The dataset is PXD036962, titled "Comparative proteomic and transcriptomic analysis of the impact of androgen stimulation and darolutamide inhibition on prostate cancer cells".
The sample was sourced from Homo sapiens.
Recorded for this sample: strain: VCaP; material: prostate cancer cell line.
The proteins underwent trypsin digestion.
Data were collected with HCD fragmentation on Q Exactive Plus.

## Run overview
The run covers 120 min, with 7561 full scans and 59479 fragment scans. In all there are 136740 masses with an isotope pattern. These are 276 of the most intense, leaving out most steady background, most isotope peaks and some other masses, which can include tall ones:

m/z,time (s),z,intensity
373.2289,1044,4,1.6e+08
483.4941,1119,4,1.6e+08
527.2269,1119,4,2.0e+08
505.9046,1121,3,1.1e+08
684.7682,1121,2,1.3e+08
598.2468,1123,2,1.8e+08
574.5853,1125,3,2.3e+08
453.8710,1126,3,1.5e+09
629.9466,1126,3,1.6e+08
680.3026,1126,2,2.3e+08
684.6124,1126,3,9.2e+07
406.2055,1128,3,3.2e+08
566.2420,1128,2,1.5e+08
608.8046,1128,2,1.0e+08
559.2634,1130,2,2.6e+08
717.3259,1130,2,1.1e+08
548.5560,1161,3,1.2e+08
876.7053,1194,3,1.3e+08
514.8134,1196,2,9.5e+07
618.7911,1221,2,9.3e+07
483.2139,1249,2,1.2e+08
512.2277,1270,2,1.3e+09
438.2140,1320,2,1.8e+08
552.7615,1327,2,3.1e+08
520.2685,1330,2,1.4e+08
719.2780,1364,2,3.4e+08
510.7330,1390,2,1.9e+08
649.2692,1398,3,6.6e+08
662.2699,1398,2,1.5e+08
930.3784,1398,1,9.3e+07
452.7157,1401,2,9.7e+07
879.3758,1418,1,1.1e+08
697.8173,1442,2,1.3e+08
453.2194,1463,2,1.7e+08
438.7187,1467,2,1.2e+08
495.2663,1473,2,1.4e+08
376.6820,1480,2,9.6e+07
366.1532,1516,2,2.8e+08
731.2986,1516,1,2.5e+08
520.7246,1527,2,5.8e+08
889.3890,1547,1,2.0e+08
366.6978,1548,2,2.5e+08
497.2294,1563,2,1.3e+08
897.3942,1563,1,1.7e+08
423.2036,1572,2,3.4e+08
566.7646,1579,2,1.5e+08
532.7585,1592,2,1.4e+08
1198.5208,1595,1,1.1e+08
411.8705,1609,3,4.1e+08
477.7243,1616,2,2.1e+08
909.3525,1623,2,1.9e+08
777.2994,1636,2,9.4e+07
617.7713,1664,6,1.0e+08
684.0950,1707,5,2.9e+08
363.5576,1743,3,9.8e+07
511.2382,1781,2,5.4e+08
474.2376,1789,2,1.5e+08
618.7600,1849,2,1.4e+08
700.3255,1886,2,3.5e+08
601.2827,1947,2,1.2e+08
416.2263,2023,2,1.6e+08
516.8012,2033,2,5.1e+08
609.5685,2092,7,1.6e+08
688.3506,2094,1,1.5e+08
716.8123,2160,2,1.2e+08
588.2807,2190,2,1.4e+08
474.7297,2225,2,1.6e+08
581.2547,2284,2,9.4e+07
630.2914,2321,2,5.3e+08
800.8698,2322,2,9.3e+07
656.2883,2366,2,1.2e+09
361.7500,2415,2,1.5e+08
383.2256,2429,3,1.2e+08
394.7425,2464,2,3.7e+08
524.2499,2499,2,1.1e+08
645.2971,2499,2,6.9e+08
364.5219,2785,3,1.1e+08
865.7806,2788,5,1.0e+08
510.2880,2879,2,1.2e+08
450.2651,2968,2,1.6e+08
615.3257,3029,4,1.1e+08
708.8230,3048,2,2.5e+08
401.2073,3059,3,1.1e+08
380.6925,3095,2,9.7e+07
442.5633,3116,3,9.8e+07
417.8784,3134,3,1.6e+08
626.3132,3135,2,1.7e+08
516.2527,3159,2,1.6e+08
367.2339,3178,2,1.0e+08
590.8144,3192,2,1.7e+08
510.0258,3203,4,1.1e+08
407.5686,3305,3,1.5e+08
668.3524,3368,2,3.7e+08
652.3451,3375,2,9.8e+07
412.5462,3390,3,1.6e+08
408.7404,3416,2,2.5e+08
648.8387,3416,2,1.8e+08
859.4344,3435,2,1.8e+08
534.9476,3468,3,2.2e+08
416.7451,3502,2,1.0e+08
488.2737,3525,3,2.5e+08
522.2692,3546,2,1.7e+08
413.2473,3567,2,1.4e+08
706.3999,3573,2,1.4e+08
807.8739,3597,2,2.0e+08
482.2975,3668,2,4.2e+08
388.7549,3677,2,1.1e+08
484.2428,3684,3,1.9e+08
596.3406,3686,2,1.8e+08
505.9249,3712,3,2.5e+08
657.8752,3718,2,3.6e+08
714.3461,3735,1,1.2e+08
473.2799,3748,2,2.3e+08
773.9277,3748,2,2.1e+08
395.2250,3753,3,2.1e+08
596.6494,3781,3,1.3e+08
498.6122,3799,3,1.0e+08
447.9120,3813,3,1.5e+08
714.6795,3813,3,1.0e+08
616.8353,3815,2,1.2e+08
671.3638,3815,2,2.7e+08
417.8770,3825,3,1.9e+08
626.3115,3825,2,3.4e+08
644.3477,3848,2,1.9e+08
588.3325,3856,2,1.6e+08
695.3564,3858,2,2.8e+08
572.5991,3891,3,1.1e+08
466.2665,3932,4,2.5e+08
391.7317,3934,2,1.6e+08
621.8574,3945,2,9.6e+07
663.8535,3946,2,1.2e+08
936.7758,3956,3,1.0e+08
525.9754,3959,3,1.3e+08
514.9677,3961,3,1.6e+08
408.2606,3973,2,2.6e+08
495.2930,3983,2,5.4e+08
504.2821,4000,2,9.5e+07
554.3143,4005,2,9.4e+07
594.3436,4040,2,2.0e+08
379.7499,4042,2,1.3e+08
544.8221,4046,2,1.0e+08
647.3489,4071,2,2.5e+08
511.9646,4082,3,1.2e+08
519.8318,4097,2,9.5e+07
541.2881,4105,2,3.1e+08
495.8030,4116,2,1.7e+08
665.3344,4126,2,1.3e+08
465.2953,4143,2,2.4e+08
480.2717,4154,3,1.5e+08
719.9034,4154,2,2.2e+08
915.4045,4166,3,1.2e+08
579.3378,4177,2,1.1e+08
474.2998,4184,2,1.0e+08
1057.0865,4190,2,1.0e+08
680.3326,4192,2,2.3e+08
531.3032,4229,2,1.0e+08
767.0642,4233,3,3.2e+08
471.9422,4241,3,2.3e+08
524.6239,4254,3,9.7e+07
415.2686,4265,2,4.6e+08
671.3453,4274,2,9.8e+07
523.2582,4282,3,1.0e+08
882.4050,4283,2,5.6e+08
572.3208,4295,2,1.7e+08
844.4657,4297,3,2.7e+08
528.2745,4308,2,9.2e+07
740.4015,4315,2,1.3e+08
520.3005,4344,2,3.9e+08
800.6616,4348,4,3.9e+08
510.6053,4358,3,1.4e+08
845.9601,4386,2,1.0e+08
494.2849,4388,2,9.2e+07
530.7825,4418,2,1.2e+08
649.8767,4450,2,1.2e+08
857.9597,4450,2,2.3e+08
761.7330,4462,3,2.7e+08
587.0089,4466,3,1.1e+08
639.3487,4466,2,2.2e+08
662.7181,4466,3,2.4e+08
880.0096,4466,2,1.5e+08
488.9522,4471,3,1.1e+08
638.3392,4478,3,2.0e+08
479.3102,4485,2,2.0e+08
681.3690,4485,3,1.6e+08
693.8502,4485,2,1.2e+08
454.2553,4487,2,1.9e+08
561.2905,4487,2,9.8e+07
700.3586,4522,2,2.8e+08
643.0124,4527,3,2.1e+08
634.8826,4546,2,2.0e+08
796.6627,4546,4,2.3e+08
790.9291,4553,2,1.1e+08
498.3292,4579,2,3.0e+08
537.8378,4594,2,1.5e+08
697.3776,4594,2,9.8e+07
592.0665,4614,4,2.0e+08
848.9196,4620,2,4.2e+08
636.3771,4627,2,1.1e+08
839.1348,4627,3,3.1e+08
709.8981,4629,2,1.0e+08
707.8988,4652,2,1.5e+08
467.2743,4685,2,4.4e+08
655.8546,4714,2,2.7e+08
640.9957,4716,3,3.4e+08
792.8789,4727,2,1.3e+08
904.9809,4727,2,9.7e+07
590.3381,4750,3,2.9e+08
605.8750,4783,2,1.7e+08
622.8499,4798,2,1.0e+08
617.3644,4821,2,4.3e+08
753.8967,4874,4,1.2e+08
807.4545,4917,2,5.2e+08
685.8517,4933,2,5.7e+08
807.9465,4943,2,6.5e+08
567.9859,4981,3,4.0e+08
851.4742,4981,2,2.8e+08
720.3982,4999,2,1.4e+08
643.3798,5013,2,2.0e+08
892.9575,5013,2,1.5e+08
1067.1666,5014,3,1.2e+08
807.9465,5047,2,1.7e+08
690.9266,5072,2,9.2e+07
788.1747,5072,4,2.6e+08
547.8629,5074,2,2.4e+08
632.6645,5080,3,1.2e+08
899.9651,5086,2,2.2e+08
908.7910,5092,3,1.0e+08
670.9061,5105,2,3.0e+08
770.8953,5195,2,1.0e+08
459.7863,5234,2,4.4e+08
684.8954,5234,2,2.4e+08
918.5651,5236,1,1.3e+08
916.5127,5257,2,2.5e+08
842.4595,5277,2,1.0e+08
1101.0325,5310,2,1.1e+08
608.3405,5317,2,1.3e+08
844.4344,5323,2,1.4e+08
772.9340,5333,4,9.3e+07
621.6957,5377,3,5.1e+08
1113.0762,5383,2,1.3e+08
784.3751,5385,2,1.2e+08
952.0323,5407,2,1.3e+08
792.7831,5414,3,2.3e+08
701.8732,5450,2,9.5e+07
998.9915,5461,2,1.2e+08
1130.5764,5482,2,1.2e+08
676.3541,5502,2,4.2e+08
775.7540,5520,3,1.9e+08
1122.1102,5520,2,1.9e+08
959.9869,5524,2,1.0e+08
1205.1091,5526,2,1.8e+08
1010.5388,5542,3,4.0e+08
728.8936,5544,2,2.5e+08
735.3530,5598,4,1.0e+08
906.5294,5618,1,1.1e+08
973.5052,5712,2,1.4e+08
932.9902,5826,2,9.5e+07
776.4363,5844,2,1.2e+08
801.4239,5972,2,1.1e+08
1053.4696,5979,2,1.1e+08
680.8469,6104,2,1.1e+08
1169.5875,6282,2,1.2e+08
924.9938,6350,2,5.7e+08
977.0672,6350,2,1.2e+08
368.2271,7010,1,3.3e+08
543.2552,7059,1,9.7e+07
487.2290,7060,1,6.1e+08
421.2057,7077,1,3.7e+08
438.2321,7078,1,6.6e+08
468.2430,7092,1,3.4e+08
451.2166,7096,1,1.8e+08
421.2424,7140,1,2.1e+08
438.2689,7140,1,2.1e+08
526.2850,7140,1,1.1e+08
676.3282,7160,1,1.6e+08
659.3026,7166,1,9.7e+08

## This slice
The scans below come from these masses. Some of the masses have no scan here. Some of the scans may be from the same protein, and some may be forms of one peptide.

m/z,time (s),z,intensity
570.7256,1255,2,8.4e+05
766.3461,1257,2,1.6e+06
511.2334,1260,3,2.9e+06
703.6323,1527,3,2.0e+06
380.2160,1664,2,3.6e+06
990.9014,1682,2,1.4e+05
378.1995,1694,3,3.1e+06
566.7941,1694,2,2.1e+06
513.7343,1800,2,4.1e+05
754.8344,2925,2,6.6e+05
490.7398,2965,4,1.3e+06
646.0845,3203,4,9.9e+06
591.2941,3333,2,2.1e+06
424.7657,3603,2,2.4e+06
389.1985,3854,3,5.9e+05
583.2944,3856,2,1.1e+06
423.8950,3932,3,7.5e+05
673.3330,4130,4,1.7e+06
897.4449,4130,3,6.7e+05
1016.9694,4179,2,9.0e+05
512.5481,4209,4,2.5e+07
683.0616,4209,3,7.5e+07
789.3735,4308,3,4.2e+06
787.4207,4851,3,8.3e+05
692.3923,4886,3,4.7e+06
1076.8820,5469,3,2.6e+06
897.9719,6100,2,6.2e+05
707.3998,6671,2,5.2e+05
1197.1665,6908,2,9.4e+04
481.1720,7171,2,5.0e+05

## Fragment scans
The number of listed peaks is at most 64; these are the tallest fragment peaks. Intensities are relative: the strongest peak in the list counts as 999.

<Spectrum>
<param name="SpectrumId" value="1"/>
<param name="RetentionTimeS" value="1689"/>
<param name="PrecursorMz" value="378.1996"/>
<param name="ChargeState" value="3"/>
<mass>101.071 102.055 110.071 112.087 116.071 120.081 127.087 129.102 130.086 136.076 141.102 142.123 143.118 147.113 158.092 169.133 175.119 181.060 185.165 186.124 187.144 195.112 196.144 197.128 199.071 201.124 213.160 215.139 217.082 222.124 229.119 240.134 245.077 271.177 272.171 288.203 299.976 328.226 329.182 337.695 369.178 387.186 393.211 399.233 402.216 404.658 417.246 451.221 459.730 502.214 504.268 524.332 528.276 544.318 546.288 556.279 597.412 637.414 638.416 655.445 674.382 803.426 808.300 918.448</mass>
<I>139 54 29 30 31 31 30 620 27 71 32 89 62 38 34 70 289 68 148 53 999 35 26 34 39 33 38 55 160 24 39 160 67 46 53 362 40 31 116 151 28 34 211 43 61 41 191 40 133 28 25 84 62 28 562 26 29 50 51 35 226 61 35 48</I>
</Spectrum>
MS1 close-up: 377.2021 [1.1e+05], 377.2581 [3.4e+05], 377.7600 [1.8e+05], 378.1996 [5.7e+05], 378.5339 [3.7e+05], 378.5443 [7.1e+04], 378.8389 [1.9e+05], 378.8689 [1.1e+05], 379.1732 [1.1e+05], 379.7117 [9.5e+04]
Best hit: TIDEKEELR, 0.99
From: Ubiquitin-associated protein 1 (UBAP1, Q9NZ09)
Fragment ions: immonium E = 102.055 | immonium R-NH3 = 112.087 | y1-NH3 = 158.092 | y1 = 175.119 | a2 = 187.144 | b2-H2O = 197.128 | int(ID-CO) = 201.124 | b2 = 215.139 | int(DE-CO) = 217.082 | int(ID) = 229.119 | int(DE) = 245.077 | y2-NH3 = 271.177 | y2 = 288.203 | y5-NH3^2+ = 329.182 | y5^2+ = 337.695 | int(EKE-H2O) = 369.178 | int(EKE) = 387.186 | y6-H2O^2+ = 393.211 | y3-H2O = 399.233 | y6^2+ = 402.216 | y3 = 417.246 | y7-NH3^2+ = 451.221 | y7^2+ = 459.730 | int(DEKE) = 502.214 | y4-H2O = 528.276 | y4 = 546.288 | y5 = 674.382 | y6 = 803.426 | y7 = 918.448

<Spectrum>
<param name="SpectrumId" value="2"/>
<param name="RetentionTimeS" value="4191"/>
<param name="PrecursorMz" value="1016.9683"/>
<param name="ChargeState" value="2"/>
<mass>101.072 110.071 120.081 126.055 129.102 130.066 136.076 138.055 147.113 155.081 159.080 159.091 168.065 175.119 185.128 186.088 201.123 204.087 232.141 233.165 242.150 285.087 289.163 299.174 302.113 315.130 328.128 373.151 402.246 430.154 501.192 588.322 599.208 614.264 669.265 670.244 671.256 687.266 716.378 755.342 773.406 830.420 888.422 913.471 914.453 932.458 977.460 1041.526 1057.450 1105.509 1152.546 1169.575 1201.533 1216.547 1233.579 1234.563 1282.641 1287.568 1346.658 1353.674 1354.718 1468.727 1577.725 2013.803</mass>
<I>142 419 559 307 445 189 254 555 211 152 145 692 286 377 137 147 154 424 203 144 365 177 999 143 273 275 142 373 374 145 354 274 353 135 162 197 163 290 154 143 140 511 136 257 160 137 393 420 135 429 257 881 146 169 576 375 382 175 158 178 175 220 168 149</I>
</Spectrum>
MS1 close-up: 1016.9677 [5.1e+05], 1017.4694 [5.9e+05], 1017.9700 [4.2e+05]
Best hit: WDAENAIQQM[Oxidation]GGQWLGGR, 0.99
From: Cytotoxic granule associated RNA binding protein TIA1 (TIA1, P31483)
Fragment ions: immonium Q = 101.072 | immonium W = 159.091 | y1 = 175.119 | y2 = 232.141 | y3 = 289.163 | b2 = 302.113 | int(AEN) = 315.130 | b3 = 373.151 | y4 = 402.246 | int(DAEN) = 430.154 | y5 = 588.322 | b5-NH3 = 599.208 | b6-H2O = 669.265 | b6-NH3 = 670.244 | b6 = 687.266 | y6 = 716.378 | y7 = 773.406 | y8 = 830.420 | y9 = 977.460 | y10-CH4SO = 1041.526 | y10 = 1105.509 | y11-CH4SO = 1169.575 | y11-NH3 = 1216.547 | y11 = 1233.579 | y12 = 1346.658

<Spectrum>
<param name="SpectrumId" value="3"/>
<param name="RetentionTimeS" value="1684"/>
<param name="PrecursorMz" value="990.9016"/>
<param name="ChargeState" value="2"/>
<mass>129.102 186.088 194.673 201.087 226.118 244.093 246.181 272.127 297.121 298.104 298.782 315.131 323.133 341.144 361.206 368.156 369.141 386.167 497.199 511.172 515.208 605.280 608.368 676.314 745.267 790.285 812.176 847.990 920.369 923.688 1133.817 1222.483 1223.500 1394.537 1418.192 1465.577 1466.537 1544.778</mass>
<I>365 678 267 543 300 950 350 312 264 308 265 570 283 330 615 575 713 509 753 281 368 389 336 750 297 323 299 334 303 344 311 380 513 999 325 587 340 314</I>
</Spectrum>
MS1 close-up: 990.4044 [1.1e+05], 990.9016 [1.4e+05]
Best hit: EAANEAGDSSQDEAEDDVK selected as M+1, 0.99
From: DNA-directed RNA polymerase III subunit RPC5 (POLR3E, Q9NVU0)
Fragment ions: y1-H2O = 129.102 | int(AN) = 186.088 | b2 = 201.087 | int(NE) = 244.093 | y2 = 246.181 | b3 = 272.127 | int(ANE-H2O) = 297.121 | int(ANE) = 315.131 | y3 = 361.206 | b4-H2O = 368.156 | b4-NH3 = 369.141 | b4 = 386.167 | b5-H2O = 497.199 | b5 = 515.208 | y5 = 605.280 | y6 = 676.314 | y8 = 920.369 | y11 = 1222.483 | y13 = 1394.537 | y14 = 1465.577

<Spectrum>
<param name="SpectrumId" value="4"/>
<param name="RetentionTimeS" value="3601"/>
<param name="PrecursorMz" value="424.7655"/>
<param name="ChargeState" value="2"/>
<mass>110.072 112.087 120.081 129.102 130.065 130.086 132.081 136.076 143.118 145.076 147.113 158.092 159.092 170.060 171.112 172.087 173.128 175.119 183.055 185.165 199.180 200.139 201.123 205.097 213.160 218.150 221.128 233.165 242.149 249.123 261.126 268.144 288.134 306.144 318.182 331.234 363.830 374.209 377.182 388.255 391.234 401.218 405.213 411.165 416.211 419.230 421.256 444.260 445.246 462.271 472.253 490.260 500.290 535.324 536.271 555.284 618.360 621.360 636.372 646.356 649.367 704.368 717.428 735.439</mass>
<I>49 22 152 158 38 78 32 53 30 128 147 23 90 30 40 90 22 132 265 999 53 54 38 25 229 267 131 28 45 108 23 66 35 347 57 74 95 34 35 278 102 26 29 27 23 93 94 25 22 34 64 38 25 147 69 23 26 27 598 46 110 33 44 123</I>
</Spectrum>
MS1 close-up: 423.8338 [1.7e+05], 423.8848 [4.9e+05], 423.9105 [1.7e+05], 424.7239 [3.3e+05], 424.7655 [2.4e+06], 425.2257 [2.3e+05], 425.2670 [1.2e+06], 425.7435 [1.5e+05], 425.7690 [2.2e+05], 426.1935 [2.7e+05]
Best hit: LVTFGLAK, 0.99
From: Tudor domain-containing protein 1 (TDRD1, Q9BXT4)
Fragment ions: immonium F = 120.081 | y1-H2O = 129.102 | y1-NH3 = 130.086 | int(GL-CO) = 143.118 | y1 = 147.113 | int(GL) = 171.112 | a2 = 185.165 | y2-H2O = 200.139 | y2-NH3 = 201.123 | int(FG) = 205.097 | b2 = 213.160 | y2 = 218.150 | int(TF-CO) = 221.128 | int(GLA) = 242.149 | int(TF) = 249.123 | int(TFG-H2O) = 288.134 | int(TFG) = 306.144 | int(FGL) = 318.182 | y3 = 331.234 | y4 = 388.255 | int(VTFG) = 405.213 | int(TFGL) = 419.230 | b5-H2O = 500.290 | y5 = 535.324 | y6-H2O = 618.360 | y6 = 636.372 | y7-H2O = 717.428 | y7 = 735.439

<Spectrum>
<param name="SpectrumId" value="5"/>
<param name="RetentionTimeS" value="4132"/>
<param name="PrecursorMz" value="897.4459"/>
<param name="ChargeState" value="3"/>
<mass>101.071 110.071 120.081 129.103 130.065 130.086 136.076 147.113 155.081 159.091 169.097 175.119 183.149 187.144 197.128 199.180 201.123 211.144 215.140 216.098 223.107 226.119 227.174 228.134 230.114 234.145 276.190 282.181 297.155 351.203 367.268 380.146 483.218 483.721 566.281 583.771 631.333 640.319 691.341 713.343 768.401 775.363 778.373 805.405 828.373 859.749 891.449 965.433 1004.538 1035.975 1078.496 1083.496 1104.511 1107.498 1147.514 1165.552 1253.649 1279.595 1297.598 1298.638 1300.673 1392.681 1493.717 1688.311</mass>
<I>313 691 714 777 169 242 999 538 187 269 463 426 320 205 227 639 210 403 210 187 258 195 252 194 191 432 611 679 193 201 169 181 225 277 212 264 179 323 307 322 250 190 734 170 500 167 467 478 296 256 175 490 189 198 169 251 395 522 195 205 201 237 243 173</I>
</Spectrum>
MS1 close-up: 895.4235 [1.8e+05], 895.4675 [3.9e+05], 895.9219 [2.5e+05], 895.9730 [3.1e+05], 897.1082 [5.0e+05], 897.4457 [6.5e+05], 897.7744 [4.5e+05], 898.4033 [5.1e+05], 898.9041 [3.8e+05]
Best hit: IPALSHGDYEITINSLHDFGSSTSK selected as M+1, 0.99
From: Leukemia inhibitory factor receptor (LIFR, P42702)
Fragment ions: immonium H = 110.071 | immonium F = 120.081 | y1-H2O = 129.103 | y1-NH3 = 130.086 | immonium Y = 136.076 | y1 = 147.113 | int(PA) = 169.097 | a2 = 183.149 | int(IT-CO) = 187.144 | int(IT-H2O) = 197.128 | int(LS) = 201.123 | b2 = 211.144 | int(IT) = 215.140 | int(IN) = 228.134 | y2 = 234.145 | b3 = 282.181 | y9^2+ = 483.218 | y9^2+ iso1 = 483.721 | y6 = 566.281 | b12-H2O^2+ = 640.319 | y7 = 713.343 | y8 = 828.373 | y9 = 965.433 | y19^2+ = 1035.975 | y10 = 1078.496 | b10 = 1083.496 | y20^2+ = 1104.511 | y11 = 1165.552 | y12 = 1279.595 | y13 = 1392.681 | y14 = 1493.717

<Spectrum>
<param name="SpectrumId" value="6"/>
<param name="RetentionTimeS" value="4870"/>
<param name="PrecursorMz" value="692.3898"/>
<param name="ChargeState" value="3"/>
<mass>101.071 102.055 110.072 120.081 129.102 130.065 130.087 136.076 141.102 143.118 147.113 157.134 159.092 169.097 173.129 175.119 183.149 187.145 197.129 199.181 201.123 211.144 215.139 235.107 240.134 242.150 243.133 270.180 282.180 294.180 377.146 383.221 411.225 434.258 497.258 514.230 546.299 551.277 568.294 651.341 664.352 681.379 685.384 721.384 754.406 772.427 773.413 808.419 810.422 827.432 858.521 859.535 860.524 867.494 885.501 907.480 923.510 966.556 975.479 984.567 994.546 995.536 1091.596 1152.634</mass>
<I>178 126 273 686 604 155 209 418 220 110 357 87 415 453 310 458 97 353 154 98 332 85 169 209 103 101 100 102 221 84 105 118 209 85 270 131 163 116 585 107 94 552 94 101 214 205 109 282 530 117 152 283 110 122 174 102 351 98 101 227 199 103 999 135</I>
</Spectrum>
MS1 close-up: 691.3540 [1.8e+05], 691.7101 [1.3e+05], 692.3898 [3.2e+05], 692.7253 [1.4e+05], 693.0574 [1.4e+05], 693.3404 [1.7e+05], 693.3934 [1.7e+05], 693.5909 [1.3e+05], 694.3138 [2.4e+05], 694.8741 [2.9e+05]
Best hit: [Formyl]-KISSIQSIVPALEIANAHR, 0.30; or KIS[Formyl]SIQSIVPALEIANAHR, 0.25; or KISS[Formyl]IQSIVPALEIANAHR, 0.25
The site of the modification is ambiguous.
From: 60 kDa heat shock protein, mitochondrial (HSPD1, P10809), if the peptide is right
Fragment ions, taking the likeliest candidate: immonium Q = 101.071 | immonium E = 102.055 | immonium H = 110.072 | a1 = 129.102 | int(PA-CO) = 141.102 | int(PA) = 169.097 | int(IS-CO) = 173.129 | y1 = 175.119 | int(VP) = 197.129 | int(IS) = 201.123 | int(LE-CO) = 215.139 | int(IQ) = 242.150 | int(LE) = 243.133 | b2 = 270.180 | int(PAL) = 282.180 | y3 = 383.221 | int(PALE) = 411.225 | b8-H2O^2+ = 434.258 | y4 = 497.258 | y10^2+ = 546.299 | y5-NH3 = 551.277 | y5 = 568.294 | y6-NH3 = 664.352 | y6 = 681.379 | b6 = 685.384 | b7-H2O = 754.406 | b7 = 772.427 | y7 = 810.422 | b8-H2O = 867.494 | b8 = 885.501 | y8 = 923.510 | b9-H2O = 966.556 | b9 = 984.567 | y9 = 994.546 | y10 = 1091.596

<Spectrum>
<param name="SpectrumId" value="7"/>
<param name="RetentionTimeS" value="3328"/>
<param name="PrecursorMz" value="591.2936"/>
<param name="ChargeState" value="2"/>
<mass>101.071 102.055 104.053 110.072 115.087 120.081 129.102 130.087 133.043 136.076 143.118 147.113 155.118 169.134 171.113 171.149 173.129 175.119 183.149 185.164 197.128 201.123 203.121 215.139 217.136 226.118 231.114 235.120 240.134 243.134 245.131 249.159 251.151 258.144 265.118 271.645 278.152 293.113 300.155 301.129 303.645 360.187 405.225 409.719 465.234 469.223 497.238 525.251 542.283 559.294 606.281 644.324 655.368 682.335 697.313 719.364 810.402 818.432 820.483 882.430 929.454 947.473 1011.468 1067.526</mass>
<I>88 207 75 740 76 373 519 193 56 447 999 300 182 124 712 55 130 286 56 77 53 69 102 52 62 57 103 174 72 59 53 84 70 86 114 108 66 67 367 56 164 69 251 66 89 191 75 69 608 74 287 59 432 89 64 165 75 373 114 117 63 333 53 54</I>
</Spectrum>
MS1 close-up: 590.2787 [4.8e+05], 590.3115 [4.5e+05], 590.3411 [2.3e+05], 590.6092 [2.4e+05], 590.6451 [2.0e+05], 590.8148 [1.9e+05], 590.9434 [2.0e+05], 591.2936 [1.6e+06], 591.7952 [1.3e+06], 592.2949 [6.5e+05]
Best hit: GLEYLHFM[Oxidation]R, 0.99
From: Serine/threonine-protein kinase 3 (STK3, Q13188) (or a close relative)
Fragment ions: immonium E = 102.055 | immonium M = 104.053 | immonium H = 110.072 | immonium F = 120.081 | immonium Y = 136.076 | a2 = 143.118 | b2 = 171.113 | y1 = 175.119 | int(LE-CO) = 215.139 | int(LE) = 243.134 | int(LH) = 251.151 | int(EY-CO) = 265.118 | y4-CH4SO^2+ = 271.645 | int(EY) = 293.113 | b3 = 300.155 | y4^2+ = 303.645 | y5^2+ = 360.187 | y3-CH4SO = 405.225 | y3 = 469.223 | y7-H2O^2+ = 497.238 | y4-CH4SO = 542.283 | prec-CH4SO^2+ = 559.294 | y4 = 606.281 | y5-CH4SO = 655.368 | y5 = 719.364 | y6-CH4SO = 818.432 | y6 = 882.430 | y7-CH4SO = 947.473 | y7 = 1011.468

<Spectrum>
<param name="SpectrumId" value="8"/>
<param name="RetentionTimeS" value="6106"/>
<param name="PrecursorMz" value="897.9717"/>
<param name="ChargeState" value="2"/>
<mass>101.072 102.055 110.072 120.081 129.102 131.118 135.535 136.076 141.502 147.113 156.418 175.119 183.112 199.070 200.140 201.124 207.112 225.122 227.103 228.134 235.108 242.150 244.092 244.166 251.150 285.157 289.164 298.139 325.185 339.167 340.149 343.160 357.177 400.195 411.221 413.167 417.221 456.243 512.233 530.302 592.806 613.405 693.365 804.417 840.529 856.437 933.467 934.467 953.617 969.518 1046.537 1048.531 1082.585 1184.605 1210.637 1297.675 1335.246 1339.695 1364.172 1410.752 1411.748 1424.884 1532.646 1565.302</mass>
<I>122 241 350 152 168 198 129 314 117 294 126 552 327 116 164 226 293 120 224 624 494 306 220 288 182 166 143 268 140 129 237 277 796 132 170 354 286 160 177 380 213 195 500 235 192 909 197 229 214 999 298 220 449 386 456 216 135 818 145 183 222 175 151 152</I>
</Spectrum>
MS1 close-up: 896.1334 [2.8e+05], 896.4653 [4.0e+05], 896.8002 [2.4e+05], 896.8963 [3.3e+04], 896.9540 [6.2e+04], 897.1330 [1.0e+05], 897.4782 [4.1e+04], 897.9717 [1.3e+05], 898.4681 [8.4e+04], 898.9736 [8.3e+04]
Best hit: LNEVEQLLYYLQNR, 0.99
From: Kinesin-associated protein 3 (KIFAP3, Q92845)
Fragment ions: immonium Q = 101.072 | immonium E = 102.055 | immonium Y = 136.076 | y1 = 175.119 | a2 = 200.140 | b2 = 228.134 | int(QL) = 242.150 | int(NE) = 244.092 | y2 = 289.164 | b3-H2O = 339.167 | b3-NH3 = 340.149 | int(NEV) = 343.160 | b3 = 357.177 | y3-NH3 = 400.195 | y3 = 417.221 | b4 = 456.243 | y4 = 530.302 | y5 = 693.365 | y6 = 856.437 | y7 = 969.518 | y8 = 1082.585 | y9 = 1210.637 | y10 = 1339.695

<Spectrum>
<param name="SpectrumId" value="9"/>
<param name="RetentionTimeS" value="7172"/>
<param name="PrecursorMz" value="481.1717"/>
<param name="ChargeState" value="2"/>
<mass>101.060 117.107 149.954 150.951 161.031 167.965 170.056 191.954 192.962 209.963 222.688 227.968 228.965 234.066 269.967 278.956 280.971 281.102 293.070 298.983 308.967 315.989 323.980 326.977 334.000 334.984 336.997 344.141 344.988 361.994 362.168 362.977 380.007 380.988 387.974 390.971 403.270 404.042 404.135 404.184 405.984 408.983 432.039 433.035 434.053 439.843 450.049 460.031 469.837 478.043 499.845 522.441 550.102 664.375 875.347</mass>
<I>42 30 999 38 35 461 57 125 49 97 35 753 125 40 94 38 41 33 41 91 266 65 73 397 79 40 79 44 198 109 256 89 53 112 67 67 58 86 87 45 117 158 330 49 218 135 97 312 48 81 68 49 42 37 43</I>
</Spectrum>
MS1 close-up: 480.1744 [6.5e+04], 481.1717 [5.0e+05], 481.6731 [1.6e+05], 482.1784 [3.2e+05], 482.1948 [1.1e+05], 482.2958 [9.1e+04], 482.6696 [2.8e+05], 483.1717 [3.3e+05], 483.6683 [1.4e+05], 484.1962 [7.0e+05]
Best hit: unidentified

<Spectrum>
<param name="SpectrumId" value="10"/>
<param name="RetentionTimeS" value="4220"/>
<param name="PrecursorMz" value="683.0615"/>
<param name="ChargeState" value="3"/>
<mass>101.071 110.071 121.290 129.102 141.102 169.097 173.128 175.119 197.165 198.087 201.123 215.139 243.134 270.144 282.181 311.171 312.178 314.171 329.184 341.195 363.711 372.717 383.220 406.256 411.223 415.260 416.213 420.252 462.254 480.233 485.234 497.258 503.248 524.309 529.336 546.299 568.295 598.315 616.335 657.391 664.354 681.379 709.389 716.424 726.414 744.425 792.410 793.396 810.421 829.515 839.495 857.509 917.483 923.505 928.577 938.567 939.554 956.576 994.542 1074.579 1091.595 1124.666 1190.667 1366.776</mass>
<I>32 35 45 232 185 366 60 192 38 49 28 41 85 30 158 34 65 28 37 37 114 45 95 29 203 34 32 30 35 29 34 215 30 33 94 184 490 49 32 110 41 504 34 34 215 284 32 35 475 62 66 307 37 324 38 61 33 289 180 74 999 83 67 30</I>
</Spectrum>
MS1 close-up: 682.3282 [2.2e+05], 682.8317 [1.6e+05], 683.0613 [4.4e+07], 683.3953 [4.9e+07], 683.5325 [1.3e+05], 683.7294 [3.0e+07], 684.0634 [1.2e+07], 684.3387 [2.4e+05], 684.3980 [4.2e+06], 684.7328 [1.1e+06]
Best hit: KISSIQSIVPALEIANAHR, 0.99
From: 60 kDa heat shock protein, mitochondrial (HSPD1, P10809)
Fragment ions: immonium Q = 101.071 | immonium H = 110.071 | int(PA-CO) = 141.102 | int(PA) = 169.097 | int(IS-CO) = 173.128 | y1 = 175.119 | int(IS) = 201.123 | int(LE-CO) = 215.139 | int(LE) = 243.134 | int(PAL) = 282.181 | int(SIQ-H2O) = 311.171 | y2 = 312.178 | int(ALE) = 314.171 | int(SIQ) = 329.184 | y6^2+ = 341.195 | b7-H2O^2+ = 363.711 | b7^2+ = 372.717 | int(PALE) = 411.223 | int(SSIQ) = 416.213 | b8-H2O^2+ = 420.252 | y8^2+ = 462.254 | y4-NH3 = 480.233 | y4 = 497.258 | int(PALEI) = 524.309 | b5 = 529.336 | y10^2+ = 546.299 | y5 = 568.295 | b6 = 657.391 | y6-NH3 = 664.354 | y6 = 681.379 | b7-H2O = 726.414 | b7 = 744.425 | y7-H2O = 792.410 | y7-NH3 = 793.396 | y7 = 810.421 | a8 = 829.515 | b8-H2O = 839.495 | b8 = 857.509 | y8 = 923.505 | a9 = 928.577 | b9-H2O = 938.567 | b9-NH3 = 939.554 | b9 = 956.576 | y9 = 994.542 | y10 = 1091.595 | b11 = 1124.666 | y11 = 1190.667

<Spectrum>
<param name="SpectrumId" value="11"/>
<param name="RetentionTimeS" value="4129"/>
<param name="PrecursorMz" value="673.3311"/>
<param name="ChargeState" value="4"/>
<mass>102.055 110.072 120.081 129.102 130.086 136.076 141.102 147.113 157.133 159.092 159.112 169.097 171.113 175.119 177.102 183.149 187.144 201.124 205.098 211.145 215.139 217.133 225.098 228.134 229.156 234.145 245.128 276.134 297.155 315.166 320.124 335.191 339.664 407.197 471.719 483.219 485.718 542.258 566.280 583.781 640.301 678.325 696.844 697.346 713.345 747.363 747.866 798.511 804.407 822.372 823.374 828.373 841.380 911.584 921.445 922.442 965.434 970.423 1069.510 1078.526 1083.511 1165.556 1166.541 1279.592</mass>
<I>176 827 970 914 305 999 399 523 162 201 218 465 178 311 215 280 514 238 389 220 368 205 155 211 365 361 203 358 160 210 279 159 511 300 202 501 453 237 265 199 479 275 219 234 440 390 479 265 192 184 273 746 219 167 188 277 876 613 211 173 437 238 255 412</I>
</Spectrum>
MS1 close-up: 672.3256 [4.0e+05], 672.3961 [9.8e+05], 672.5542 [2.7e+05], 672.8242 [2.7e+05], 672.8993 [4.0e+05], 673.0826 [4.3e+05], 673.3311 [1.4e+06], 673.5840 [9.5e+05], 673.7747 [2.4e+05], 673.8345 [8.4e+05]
Best hit: IPALSHGDYEITINSLHDFGSSTSK selected as M+1, 0.99
From: Leukemia inhibitory factor receptor (LIFR, P42702)
Fragment ions: immonium E = 102.055 | immonium H = 110.072 | immonium F = 120.081 | y1-H2O = 129.102 | y1-NH3 = 130.086 | immonium Y = 136.076 | int(PA-CO) = 141.102 | y1 = 147.113 | y3-H2O^2+ = 159.092 | int(PA) = 169.097 | int(FG-CO) = 177.102 | a2 = 183.149 | int(IT-CO) = 187.144 | int(LS) = 201.124 | int(FG) = 205.098 | b2 = 211.145 | int(IT) = 215.139 | int(SH) = 225.098 | int(IN) = 228.134 | y2 = 234.145 | int(INS-H2O) = 297.155 | int(INS) = 315.166 | int(DFG) = 320.124 | y3 = 335.191 | y9^2+ = 483.219 | b10^2+ = 542.258 | y6 = 566.280 | y12^2+ = 640.301 | y13^2+ = 696.844 | y13^2+ iso1 = 697.346 | y7 = 713.345 | y14^2+ = 747.363 | y14^2+ iso1 = 747.866 | y8 = 828.373 | y9 = 965.434 | y10 = 1078.526 | b10 = 1083.511 | y11 = 1165.556 | y12 = 1279.592

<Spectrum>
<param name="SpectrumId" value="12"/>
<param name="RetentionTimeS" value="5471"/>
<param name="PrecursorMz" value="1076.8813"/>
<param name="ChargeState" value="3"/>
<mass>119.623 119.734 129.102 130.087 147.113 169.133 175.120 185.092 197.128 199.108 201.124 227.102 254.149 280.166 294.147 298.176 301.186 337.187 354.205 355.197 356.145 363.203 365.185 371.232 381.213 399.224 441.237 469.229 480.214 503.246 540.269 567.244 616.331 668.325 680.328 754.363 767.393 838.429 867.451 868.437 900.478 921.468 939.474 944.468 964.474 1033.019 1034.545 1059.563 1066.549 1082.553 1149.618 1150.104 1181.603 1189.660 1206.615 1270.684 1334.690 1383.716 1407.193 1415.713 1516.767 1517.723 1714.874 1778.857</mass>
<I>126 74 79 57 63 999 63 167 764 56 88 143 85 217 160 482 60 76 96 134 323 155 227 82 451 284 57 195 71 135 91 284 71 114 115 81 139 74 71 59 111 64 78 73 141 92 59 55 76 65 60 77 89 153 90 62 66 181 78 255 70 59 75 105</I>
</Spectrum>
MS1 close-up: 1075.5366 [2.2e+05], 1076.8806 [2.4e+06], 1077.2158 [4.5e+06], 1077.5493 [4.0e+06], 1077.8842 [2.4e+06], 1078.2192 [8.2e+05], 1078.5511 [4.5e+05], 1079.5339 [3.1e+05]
Best hit: PVTTPEEIAQVATISANGDKEIGNIISDAM[Oxidation]K, 0.99
From: 60 kDa heat shock protein, mitochondrial (HSPD1, P10809)
Fragment ions: y1-H2O = 129.102 | y1-NH3 = 130.087 | y1 = 147.113 | a2 = 169.133 | b2 = 197.128 | int(TP) = 199.108 | int(VT) = 201.124 | int(PE) = 227.102 | b3-H2O = 280.166 | y2 = 294.147 | b3 = 298.176 | y3-CH4SO = 301.186 | int(PEE) = 356.145 | y3 = 365.185 | b4-H2O = 381.213 | b4 = 399.224 | int(PEEI) = 469.229 | y4 = 480.214 | y5-CH4SO = 503.246 | int(PEEIA) = 540.269 | y5 = 567.244 | y6-CH4SO = 616.331 | int(PEEIAQ) = 668.325 | y6 = 680.328 | b7 = 754.363 | b8 = 867.451 | y9-CH4SO = 900.478 | y9 = 964.474 | y10-H2O = 1059.563 | b10 = 1066.549 | y23^2+ = 1181.603 | y11 = 1206.615 | y12 = 1334.690 | y27-CH4SO^2+ = 1383.716 | y27-NH3^2+ = 1407.193 | y27^2+ = 1415.713 | y29^2+ = 1516.767 | y17 = 1778.857

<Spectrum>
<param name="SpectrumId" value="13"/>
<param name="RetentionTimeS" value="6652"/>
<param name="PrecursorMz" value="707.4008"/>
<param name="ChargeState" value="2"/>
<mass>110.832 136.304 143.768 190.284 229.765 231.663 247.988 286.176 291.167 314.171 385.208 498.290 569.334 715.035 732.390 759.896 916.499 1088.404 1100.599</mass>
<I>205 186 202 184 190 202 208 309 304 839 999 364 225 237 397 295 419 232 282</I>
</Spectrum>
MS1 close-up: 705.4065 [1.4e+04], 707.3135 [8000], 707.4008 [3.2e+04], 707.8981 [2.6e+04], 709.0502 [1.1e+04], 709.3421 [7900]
Best hit: [Formyl]-TALALAIAQELGSK, 0.40
From: RuvB-like 1 (RUVBL1, Q9Y265), if the peptide is right
Fragment ions: a3 = 286.176 | y3 = 291.167 | b3 = 314.171 | b4 = 385.208 | b5 = 498.290 | b6 = 569.334 | y7 = 732.390 | y9 = 916.499

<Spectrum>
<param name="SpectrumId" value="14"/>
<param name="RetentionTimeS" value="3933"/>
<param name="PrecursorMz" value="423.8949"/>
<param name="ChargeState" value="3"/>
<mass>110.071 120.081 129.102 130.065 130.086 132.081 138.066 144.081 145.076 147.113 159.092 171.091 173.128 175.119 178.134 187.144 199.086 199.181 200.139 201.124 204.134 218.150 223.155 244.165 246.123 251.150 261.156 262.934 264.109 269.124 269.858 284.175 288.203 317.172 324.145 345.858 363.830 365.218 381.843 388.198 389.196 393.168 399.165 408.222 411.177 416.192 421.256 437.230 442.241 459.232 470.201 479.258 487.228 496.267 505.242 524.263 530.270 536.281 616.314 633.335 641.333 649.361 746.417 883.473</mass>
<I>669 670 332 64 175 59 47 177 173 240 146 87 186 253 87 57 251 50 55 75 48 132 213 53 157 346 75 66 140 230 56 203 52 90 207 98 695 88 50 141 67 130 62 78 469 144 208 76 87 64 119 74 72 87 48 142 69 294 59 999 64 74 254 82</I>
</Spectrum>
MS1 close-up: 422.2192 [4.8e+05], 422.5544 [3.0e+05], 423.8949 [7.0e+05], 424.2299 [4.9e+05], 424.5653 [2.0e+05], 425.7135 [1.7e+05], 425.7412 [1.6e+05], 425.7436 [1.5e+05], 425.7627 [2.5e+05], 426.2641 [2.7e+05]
Best hit: LSWHLPGNFAK, 0.99
From: Leukemia inhibitory factor receptor (LIFR, P42702)
Fragment ions: immonium H = 110.071 | immonium F = 120.081 | y1-H2O = 129.102 | y1-NH3 = 130.086 | y1 = 147.113 | immonium W = 159.092 | a2 = 173.128 | y2-H2O = 200.139 | b2 = 201.124 | y2 = 218.150 | int(HL-CO) = 223.155 | int(HL) = 251.150 | int(PGN) = 269.124 | y6^2+ = 317.172 | int(WH) = 324.145 | y3 = 365.218 | int(SWH-H2O) = 393.168 | int(SWH) = 411.177 | int(PGNF) = 416.192 | int(WHL) = 437.230 | y8^2+ = 442.241 | y4 = 479.258 | int(PGNFA) = 487.228 | a4 = 496.267 | b4 = 524.263 | y5 = 536.281 | y6-NH3 = 616.314 | y6 = 633.335 | y7 = 746.417 | y8 = 883.473

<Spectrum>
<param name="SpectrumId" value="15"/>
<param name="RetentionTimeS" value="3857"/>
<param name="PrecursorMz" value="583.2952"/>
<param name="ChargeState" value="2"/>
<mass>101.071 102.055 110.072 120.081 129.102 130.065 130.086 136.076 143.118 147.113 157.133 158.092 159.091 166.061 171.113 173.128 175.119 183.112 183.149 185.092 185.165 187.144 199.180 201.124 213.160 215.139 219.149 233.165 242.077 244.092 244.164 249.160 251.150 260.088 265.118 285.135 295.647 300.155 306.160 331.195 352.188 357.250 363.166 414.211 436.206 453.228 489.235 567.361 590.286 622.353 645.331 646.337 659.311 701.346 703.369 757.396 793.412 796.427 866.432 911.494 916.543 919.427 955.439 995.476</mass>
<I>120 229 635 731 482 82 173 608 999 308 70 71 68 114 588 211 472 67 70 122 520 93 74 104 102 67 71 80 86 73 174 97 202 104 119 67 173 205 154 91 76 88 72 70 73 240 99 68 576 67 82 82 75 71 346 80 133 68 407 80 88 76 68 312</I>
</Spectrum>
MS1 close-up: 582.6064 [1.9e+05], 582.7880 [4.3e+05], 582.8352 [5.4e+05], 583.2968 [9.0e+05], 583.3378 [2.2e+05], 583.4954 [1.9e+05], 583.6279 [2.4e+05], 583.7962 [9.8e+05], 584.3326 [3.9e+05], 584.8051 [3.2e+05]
Relative to scan 7, this peptide measures about 16.00 Da lighter. Shared peaks include scan 7's b2, b3 and y1. Moved by the same mass, divided by the ion's charge: scan 7's y3 to 453.228, y4 to 590.286, y4^2+ to 295.647, y5 to 703.369, y5^2+ to 352.188.
Best hit: GLEYLHFMR, 0.99
From: Serine/threonine-protein kinase 3 (STK3, Q13188) (or a close relative)
Fragment ions: immonium E = 102.055 | immonium H = 110.072 | immonium F = 120.081 | immonium Y = 136.076 | a2 = 143.118 | y1-NH3 = 158.092 | b2 = 171.113 | y1 = 175.119 | int(LH) = 251.150 | int(HF) = 285.135 | y4^2+ = 295.647 | b3 = 300.155 | y2 = 306.160 | y5^2+ = 352.188 | int(YLH) = 414.211 | y3-NH3 = 436.206 | y3 = 453.228 | y7-H2O^2+ = 489.235 | y4 = 590.286 | y5 = 703.369 | y6 = 866.432 | y7 = 995.476

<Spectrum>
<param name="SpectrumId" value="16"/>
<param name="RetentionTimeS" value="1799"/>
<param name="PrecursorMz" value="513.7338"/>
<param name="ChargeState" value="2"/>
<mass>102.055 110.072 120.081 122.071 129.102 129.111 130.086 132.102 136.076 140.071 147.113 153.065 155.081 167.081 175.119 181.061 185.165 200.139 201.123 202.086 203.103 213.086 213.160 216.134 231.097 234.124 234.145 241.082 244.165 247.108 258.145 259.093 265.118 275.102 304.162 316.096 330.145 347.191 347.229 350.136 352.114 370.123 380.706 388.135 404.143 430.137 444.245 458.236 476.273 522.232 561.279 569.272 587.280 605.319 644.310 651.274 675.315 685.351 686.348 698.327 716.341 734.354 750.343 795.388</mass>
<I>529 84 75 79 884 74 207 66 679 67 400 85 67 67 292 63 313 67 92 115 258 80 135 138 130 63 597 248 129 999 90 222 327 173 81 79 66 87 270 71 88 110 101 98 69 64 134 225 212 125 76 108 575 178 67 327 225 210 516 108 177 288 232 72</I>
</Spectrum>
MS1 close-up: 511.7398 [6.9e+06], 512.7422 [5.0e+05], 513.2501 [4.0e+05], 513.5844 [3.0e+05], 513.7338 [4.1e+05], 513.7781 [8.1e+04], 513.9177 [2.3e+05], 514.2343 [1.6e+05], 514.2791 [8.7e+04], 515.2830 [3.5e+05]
Best hit: EYEEEISK, 0.99
From: 2-oxoglutarate dehydrogenase complex component E1 (OGDH, Q02218) (or a close relative)
Fragment ions: a1 = 102.055 | y1-H2O = 129.102 | y1-NH3 = 130.086 | immonium Y = 136.076 | y1 = 147.113 | y2-H2O = 216.134 | y2 = 234.145 | a2 = 265.118 | b2-H2O = 275.102 | y3 = 347.229 | int(EEE-H2O) = 370.123 | int(EEE) = 388.135 | b3-H2O = 404.143 | y4 = 476.273 | y5 = 605.319 | y6-H2O = 716.341 | y6 = 734.354
Looks chimeric with: VKEGM[Oxidation]NIVEAM[Oxidation]ER, 3+, precursor 513.25. Ions: y1 = 175.119 | y2 = 304.162 | y4 = 522.232 | y5 = 651.274 | b6 = 675.315 | y6 = 750.343

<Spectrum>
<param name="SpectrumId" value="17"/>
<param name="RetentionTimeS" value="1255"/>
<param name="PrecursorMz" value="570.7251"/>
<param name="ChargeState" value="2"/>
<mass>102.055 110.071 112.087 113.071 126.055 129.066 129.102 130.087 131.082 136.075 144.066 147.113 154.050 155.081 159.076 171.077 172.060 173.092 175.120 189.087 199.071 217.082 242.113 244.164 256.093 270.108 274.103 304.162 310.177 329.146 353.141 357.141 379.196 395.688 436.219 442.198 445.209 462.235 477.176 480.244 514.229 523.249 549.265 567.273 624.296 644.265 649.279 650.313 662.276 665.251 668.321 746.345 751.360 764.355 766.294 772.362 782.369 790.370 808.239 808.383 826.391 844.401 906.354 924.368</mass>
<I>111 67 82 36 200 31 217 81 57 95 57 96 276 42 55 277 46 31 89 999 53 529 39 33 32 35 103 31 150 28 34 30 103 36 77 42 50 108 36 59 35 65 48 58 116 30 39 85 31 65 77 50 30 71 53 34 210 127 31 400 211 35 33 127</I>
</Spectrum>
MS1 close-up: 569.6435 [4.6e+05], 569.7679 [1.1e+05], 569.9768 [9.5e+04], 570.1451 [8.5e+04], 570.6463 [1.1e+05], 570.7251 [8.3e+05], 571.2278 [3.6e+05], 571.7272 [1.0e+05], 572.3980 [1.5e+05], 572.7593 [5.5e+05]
Best hit: SEGTTSTS[Phospho]YK, 0.98
From: Palmitoyltransferase ZDHHC5 (ZDHHC5, Q9C0B5)
Fragment ions: immonium E = 102.055 | y1-H2O = 129.102 | y1-NH3 = 130.087 | int(GT-CO) = 131.082 | immonium Y = 136.075 | y1 = 147.113 | int(GT) = 159.076 | a2 = 189.087 | b2-H2O = 199.071 | b2 = 217.082 | b3-H2O = 256.093 | b3 = 274.103 | y2 = 310.177 | b4-H2O = 357.141 | y3-H3PO4 = 379.196 | y3 = 477.176 | y4-H3PO4 = 480.244 | y5-H3PO4 = 567.273 | y5 = 665.251 | y6-H3PO4 = 668.321 | y6 = 766.294 | y8-H3PO4 = 826.391 | y8-H2O = 906.354 | y8 = 924.368

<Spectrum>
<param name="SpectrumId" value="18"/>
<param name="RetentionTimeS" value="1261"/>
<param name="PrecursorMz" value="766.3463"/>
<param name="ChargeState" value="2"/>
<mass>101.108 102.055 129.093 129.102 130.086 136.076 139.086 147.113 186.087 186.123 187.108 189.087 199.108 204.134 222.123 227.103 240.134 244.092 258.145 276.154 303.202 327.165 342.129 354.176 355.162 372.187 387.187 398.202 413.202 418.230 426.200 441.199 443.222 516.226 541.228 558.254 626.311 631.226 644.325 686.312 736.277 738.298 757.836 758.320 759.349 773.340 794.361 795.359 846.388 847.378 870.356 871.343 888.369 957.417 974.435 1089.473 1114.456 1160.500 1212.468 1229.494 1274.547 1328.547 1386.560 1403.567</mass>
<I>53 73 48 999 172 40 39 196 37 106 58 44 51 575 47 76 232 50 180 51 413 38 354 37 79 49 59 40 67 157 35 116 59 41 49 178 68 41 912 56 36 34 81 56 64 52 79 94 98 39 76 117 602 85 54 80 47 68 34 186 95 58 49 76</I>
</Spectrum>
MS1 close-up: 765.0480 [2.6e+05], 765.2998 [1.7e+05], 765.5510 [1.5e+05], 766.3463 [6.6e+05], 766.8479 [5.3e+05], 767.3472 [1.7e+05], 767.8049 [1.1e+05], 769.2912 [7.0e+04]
Best hit: KENADQSDPEDVGK, 0.99
From: Tudor domain-containing protein 1 (TDRD1, Q9BXT4)
Fragment ions: a1 = 101.108 | immonium E = 102.055 | y1-H2O = 129.102 | y1-NH3 = 130.086 | y1 = 147.113 | int(NA) = 186.087 | y2-H2O = 186.123 | y2-NH3 = 187.108 | int(PE-CO) = 199.108 | y2 = 204.134 | int(PE) = 227.103 | b2-H2O = 240.134 | int(EN) = 244.092 | b2 = 258.145 | y3 = 303.202 | int(DPE) = 342.129 | b3-H2O = 354.176 | b3-NH3 = 355.162 | b3 = 372.187 | y4 = 418.230 | b4-NH3 = 426.200 | int(PEDV) = 441.199 | b4 = 443.222 | b5-NH3 = 541.228 | b5 = 558.254 | y6-H2O = 626.311 | y6 = 644.325 | b6 = 686.312 | prec-NH3^2+ = 757.836 | y7 = 759.349 | b7 = 773.340 | y8 = 846.388 | b8-H2O = 870.356 | b8-NH3 = 871.343 | b8 = 888.369 | y9-NH3 = 957.417 | y9 = 974.435 | y10 = 1089.473 | b10 = 1114.456 | y11 = 1160.500 | b11-NH3 = 1212.468 | b11 = 1229.494 | y12 = 1274.547 | b12 = 1328.547 | y13-NH3 = 1386.560 | y13 = 1403.567

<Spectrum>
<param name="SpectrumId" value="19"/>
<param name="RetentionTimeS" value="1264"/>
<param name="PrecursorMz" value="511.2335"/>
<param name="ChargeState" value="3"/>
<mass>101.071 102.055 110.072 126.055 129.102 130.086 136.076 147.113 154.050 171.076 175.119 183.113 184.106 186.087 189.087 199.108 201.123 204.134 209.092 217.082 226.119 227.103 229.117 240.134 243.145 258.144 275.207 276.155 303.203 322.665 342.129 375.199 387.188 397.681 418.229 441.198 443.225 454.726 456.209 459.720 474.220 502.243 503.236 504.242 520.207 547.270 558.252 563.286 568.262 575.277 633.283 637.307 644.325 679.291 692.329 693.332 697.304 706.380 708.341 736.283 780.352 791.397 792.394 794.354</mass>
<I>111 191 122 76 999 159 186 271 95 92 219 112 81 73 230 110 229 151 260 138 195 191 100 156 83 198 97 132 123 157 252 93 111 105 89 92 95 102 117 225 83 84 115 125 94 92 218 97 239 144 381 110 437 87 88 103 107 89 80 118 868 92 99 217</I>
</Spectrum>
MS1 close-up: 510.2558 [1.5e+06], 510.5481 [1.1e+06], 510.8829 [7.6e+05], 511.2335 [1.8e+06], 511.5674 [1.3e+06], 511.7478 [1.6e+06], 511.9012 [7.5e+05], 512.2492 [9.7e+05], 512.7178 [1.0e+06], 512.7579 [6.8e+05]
The same neutral mass as scan 18, in a different charge state and at about the same time. Shared peaks include scan 18's b2, b4, b5, y1, y2, y3, y4 and y6.
Best hit: KENADQSDPEDVGK, 0.99
From: Tudor domain-containing protein 1 (TDRD1, Q9BXT4)
Fragment ions: immonium Q = 101.071 | immonium E = 102.055 | y1-H2O = 129.102 | y1-NH3 = 130.086 | y1 = 147.113 | y2 = 204.134 | b2-H2O = 240.134 | b2 = 258.144 | y3 = 303.203 | y6^2+ = 322.665 | y4 = 418.229 | b4 = 443.225 | y5 = 547.270 | b5 = 558.252 | y6 = 644.325
Looks chimeric with: NKFEEAER, 2+, precursor 511.75. Ions: y1 = 175.119 | b2 = 243.145 | y3 = 375.199 | y4 = 504.242 | y5 = 633.283 | y6 = 780.352

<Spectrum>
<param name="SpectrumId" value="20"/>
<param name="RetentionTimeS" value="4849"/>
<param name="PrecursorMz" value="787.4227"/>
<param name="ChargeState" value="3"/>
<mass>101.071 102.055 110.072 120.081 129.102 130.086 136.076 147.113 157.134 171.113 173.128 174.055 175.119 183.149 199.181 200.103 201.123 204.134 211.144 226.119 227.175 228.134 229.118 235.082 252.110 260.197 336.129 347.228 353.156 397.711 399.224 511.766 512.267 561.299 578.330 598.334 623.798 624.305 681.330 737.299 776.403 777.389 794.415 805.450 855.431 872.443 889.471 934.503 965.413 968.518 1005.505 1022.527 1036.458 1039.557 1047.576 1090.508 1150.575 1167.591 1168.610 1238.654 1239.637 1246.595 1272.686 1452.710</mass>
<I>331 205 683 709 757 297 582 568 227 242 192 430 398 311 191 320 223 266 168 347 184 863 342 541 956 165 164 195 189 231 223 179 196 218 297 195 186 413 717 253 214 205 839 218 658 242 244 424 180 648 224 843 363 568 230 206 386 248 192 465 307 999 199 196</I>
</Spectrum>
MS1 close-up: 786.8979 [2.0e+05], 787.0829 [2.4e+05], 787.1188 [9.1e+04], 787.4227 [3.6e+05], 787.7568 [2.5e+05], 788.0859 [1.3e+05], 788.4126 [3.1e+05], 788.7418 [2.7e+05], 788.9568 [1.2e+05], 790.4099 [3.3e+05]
Best hit: NHTSALGLLDVAQALEQNHSLK selected as M+1, 0.99
From: Capping protein, Arp2/3 and myosin-I linker protein 2 (CARMIL2, Q6F5E8)
Fragment ions: immonium Q = 101.071 | immonium E = 102.055 | immonium H = 110.072 | y1-H2O = 129.102 | y1-NH3 = 130.086 | y1 = 147.113 | int(LG) = 171.113 | int(SL-CO) = 173.128 | int(LL-CO) = 199.181 | int(AQ) = 200.103 | int(SL) = 201.123 | int(LL) = 227.175 | int(LD) = 229.118 | b2-NH3 = 235.082 | b2 = 252.110 | y2 = 260.197 | b3-NH3 = 336.129 | y3 = 347.228 | b3 = 353.156 | b8^2+ = 397.711 | int(GLLD) = 399.224 | b10^2+ = 511.766 | b10^2+ iso1 = 512.267 | b11^2+ = 561.299 | y5 = 598.334 | b6 = 624.305 | b7 = 681.330 | b8-H2O = 776.403 | b8-NH3 = 777.389 | b8 = 794.415 | y7 = 855.431 | b17-H2O^2+ = 872.443 | y8 = 968.518 | b10-NH3 = 1005.505 | b10 = 1022.527 | y9 = 1039.557 | y10-NH3 = 1150.575 | y11 = 1238.654

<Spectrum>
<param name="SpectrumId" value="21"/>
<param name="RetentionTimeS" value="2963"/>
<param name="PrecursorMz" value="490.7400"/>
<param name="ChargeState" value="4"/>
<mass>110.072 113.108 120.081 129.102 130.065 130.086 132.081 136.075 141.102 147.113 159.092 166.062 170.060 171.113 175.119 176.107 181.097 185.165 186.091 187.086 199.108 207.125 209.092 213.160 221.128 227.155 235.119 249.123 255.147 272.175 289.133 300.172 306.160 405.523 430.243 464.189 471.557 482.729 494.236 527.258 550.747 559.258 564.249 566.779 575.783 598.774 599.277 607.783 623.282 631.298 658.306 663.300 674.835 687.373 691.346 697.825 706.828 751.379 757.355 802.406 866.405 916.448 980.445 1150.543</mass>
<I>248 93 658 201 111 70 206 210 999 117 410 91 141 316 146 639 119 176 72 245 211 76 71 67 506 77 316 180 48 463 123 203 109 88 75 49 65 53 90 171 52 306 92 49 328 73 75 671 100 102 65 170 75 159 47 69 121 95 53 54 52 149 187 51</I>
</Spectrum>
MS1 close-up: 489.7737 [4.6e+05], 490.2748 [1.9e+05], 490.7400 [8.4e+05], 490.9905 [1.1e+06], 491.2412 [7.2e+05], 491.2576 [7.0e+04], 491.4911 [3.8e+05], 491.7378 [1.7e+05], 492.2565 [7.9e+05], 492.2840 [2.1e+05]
Best hit: LWFTPTPHNDKEAM[Oxidation]TR, 0.99
From: Nipped-B-like protein (NIPBL, Q6KC79)
Fragment ions: immonium H = 110.072 | immonium F = 120.081 | immonium W = 159.092 | y1 = 175.119 | a2 = 272.175 | b2 = 300.172 | y10^3+ = 405.523 | y4-CH4SO = 430.243 | int(PHND) = 464.189 | y12^3+ = 471.557 | y4 = 494.236 | y9-CH4SO^2+ = 527.258 | y9-NH3^2+ = 550.747 | y9^2+ = 559.258 | y10-CH4SO^2+ = 575.783 | y10-H2O^2+ = 598.774 | y10-H2O^2+ iso1 = 599.277 | y10^2+ = 607.783 | y5 = 623.282 | y11^2+ = 658.306 | y12-CH4SO^2+ = 674.835 | y6-CH4SO = 687.373 | y12-H2O^2+ = 697.825 | y12^2+ = 706.828 | y6 = 751.379 | y13^2+ = 757.355 | y7-CH4SO = 802.406 | y7 = 866.405 | y8-CH4SO = 916.448 | y8 = 980.445

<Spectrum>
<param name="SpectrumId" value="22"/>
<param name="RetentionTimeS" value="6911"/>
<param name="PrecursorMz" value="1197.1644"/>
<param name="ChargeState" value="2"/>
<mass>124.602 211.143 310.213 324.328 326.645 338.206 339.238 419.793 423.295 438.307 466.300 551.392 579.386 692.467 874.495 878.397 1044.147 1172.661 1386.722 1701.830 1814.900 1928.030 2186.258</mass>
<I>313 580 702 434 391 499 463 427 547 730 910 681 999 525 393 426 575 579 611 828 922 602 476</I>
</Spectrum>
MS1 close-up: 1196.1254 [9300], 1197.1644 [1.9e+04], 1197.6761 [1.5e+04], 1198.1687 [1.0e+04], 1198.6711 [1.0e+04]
Best hit: unknown

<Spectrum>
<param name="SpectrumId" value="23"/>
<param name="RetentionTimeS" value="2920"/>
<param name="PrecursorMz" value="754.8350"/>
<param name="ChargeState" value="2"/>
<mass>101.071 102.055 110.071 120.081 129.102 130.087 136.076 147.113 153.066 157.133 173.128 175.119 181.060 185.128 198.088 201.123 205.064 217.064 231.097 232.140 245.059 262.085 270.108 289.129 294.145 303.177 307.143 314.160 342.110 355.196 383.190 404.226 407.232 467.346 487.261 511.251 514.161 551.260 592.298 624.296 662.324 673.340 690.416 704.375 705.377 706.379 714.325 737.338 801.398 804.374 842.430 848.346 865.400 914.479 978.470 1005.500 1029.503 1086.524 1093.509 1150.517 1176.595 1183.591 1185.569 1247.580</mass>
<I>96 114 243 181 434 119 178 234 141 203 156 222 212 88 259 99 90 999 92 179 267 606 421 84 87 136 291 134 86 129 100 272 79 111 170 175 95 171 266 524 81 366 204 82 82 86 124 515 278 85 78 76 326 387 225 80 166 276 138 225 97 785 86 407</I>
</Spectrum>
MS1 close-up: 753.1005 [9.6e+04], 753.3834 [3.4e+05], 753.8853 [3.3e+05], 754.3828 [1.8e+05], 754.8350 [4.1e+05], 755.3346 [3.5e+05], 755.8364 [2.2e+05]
Best hit: M[Oxidation]NPGDLQWM[Oxidation]TAGR, 0.99
From: Pirin (PIR, O00625)
Fragment ions: immonium Q = 101.071 | y1 = 175.119 | b2-CH4SO = 198.088 | y2 = 232.140 | b2-NH3 = 245.059 | b2 = 262.085 | int(PGD) = 270.108 | y3 = 303.177 | b3-NH3 = 342.110 | int(PGDL) = 383.190 | y4 = 404.226 | y5-CH4SO = 487.261 | int(PGDLQ) = 511.251 | b5-NH3 = 514.161 | y5 = 551.260 | y11-CH4SO^2+ = 592.298 | y11^2+ = 624.296 | y6-CH4SO = 673.340 | y6 = 737.338 | y7-CH4SO = 801.398 | y7 = 865.400 | y8-CH4SO = 914.479 | y9-CH4SO = 1029.503 | y10-CH4SO = 1086.524 | y9 = 1093.509 | y11-CH4SO = 1183.591 | y11 = 1247.580

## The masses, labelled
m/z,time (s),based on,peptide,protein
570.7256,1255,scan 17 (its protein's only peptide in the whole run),SEGTTSTS[Phospho]YK,ZDHHC5 (rests on one peptide)
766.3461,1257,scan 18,KENADQSDPEDVGK,TDRD1
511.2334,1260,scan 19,KENADQSDPEDVGK,TDRD1
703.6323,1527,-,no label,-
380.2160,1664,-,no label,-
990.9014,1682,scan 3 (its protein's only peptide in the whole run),EAANEAGDSSQDEAEDDVK selected as M+1,POLR3E (rests on one peptide)
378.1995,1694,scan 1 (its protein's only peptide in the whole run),TIDEKEELR,UBAP1 (rests on one peptide)
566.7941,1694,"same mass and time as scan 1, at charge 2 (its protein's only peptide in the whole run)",TIDEKEELR,UBAP1 (rests on one peptide)
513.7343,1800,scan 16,EYEEEISK,OGDH (or a close relative)
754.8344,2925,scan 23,M[Oxidation]NPGDLQWM[Oxidation]TAGR,PIR
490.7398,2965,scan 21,LWFTPTPHNDKEAM[Oxidation]TR,NIPBL
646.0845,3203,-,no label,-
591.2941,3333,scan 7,GLEYLHFM[Oxidation]R,STK3 (or a close relative)
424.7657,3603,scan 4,LVTFGLAK,TDRD1
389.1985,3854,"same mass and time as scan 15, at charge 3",GLEYLHFMR,STK3 (or a close relative)
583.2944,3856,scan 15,GLEYLHFMR,STK3 (or a close relative)
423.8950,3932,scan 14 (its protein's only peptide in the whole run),LSWHLPGNFAK,LIFR (rests on one peptide)
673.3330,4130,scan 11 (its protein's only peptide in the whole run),IPALSHGDYEITINSLHDFGSSTSK selected as M+1,LIFR (rests on one peptide)
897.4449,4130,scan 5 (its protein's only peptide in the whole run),IPALSHGDYEITINSLHDFGSSTSK selected as M+1,LIFR (rests on one peptide)
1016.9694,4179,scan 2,WDAENAIQQM[Oxidation]GGQWLGGR,TIA1
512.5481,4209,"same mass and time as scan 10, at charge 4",KISSIQSIVPALEIANAHR,HSPD1
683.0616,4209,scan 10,KISSIQSIVPALEIANAHR,HSPD1
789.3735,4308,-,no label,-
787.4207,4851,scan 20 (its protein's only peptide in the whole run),NHTSALGLLDVAQALEQNHSLK selected as M+1,CARMIL2 (rests on one peptide)
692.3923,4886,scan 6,[Formyl]-KISSIQSIVPALEIANAHR (only a guess),"HSPD1, if the peptide is right"
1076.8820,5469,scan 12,PVTTPEEIAQVATISANGDKEIGNIISDAM[Oxidation]K,HSPD1
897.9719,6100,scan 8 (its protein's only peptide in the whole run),LNEVEQLLYYLQNR,KIFAP3 (rests on one peptide)
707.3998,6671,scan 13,[Formyl]-TALALAIAQELGSK (only a guess),"RUVBL1, if the peptide is right"
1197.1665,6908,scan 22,no label,-
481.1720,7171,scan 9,no label,-

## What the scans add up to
- Scans 4, 18 and 19: 2 peptides of Tudor domain-containing protein 1 (TDRD1, Q9BXT4). These scans cover residues 456-469 and 1115-1122 of its 1180 residues.
- Scans 5, 11 and 14: 2 peptides of Leukemia inhibitory factor receptor (LIFR, P42702). These scans cover residues 100-124 and 451-461 of its 1097 residues.
- Scans 10 and 12: 2 peptides of 60 kDa heat shock protein, mitochondrial (HSPD1, P10809). These scans cover residues 161-191 and 250-268 of its 573 residues. Scan 6 may belong here too.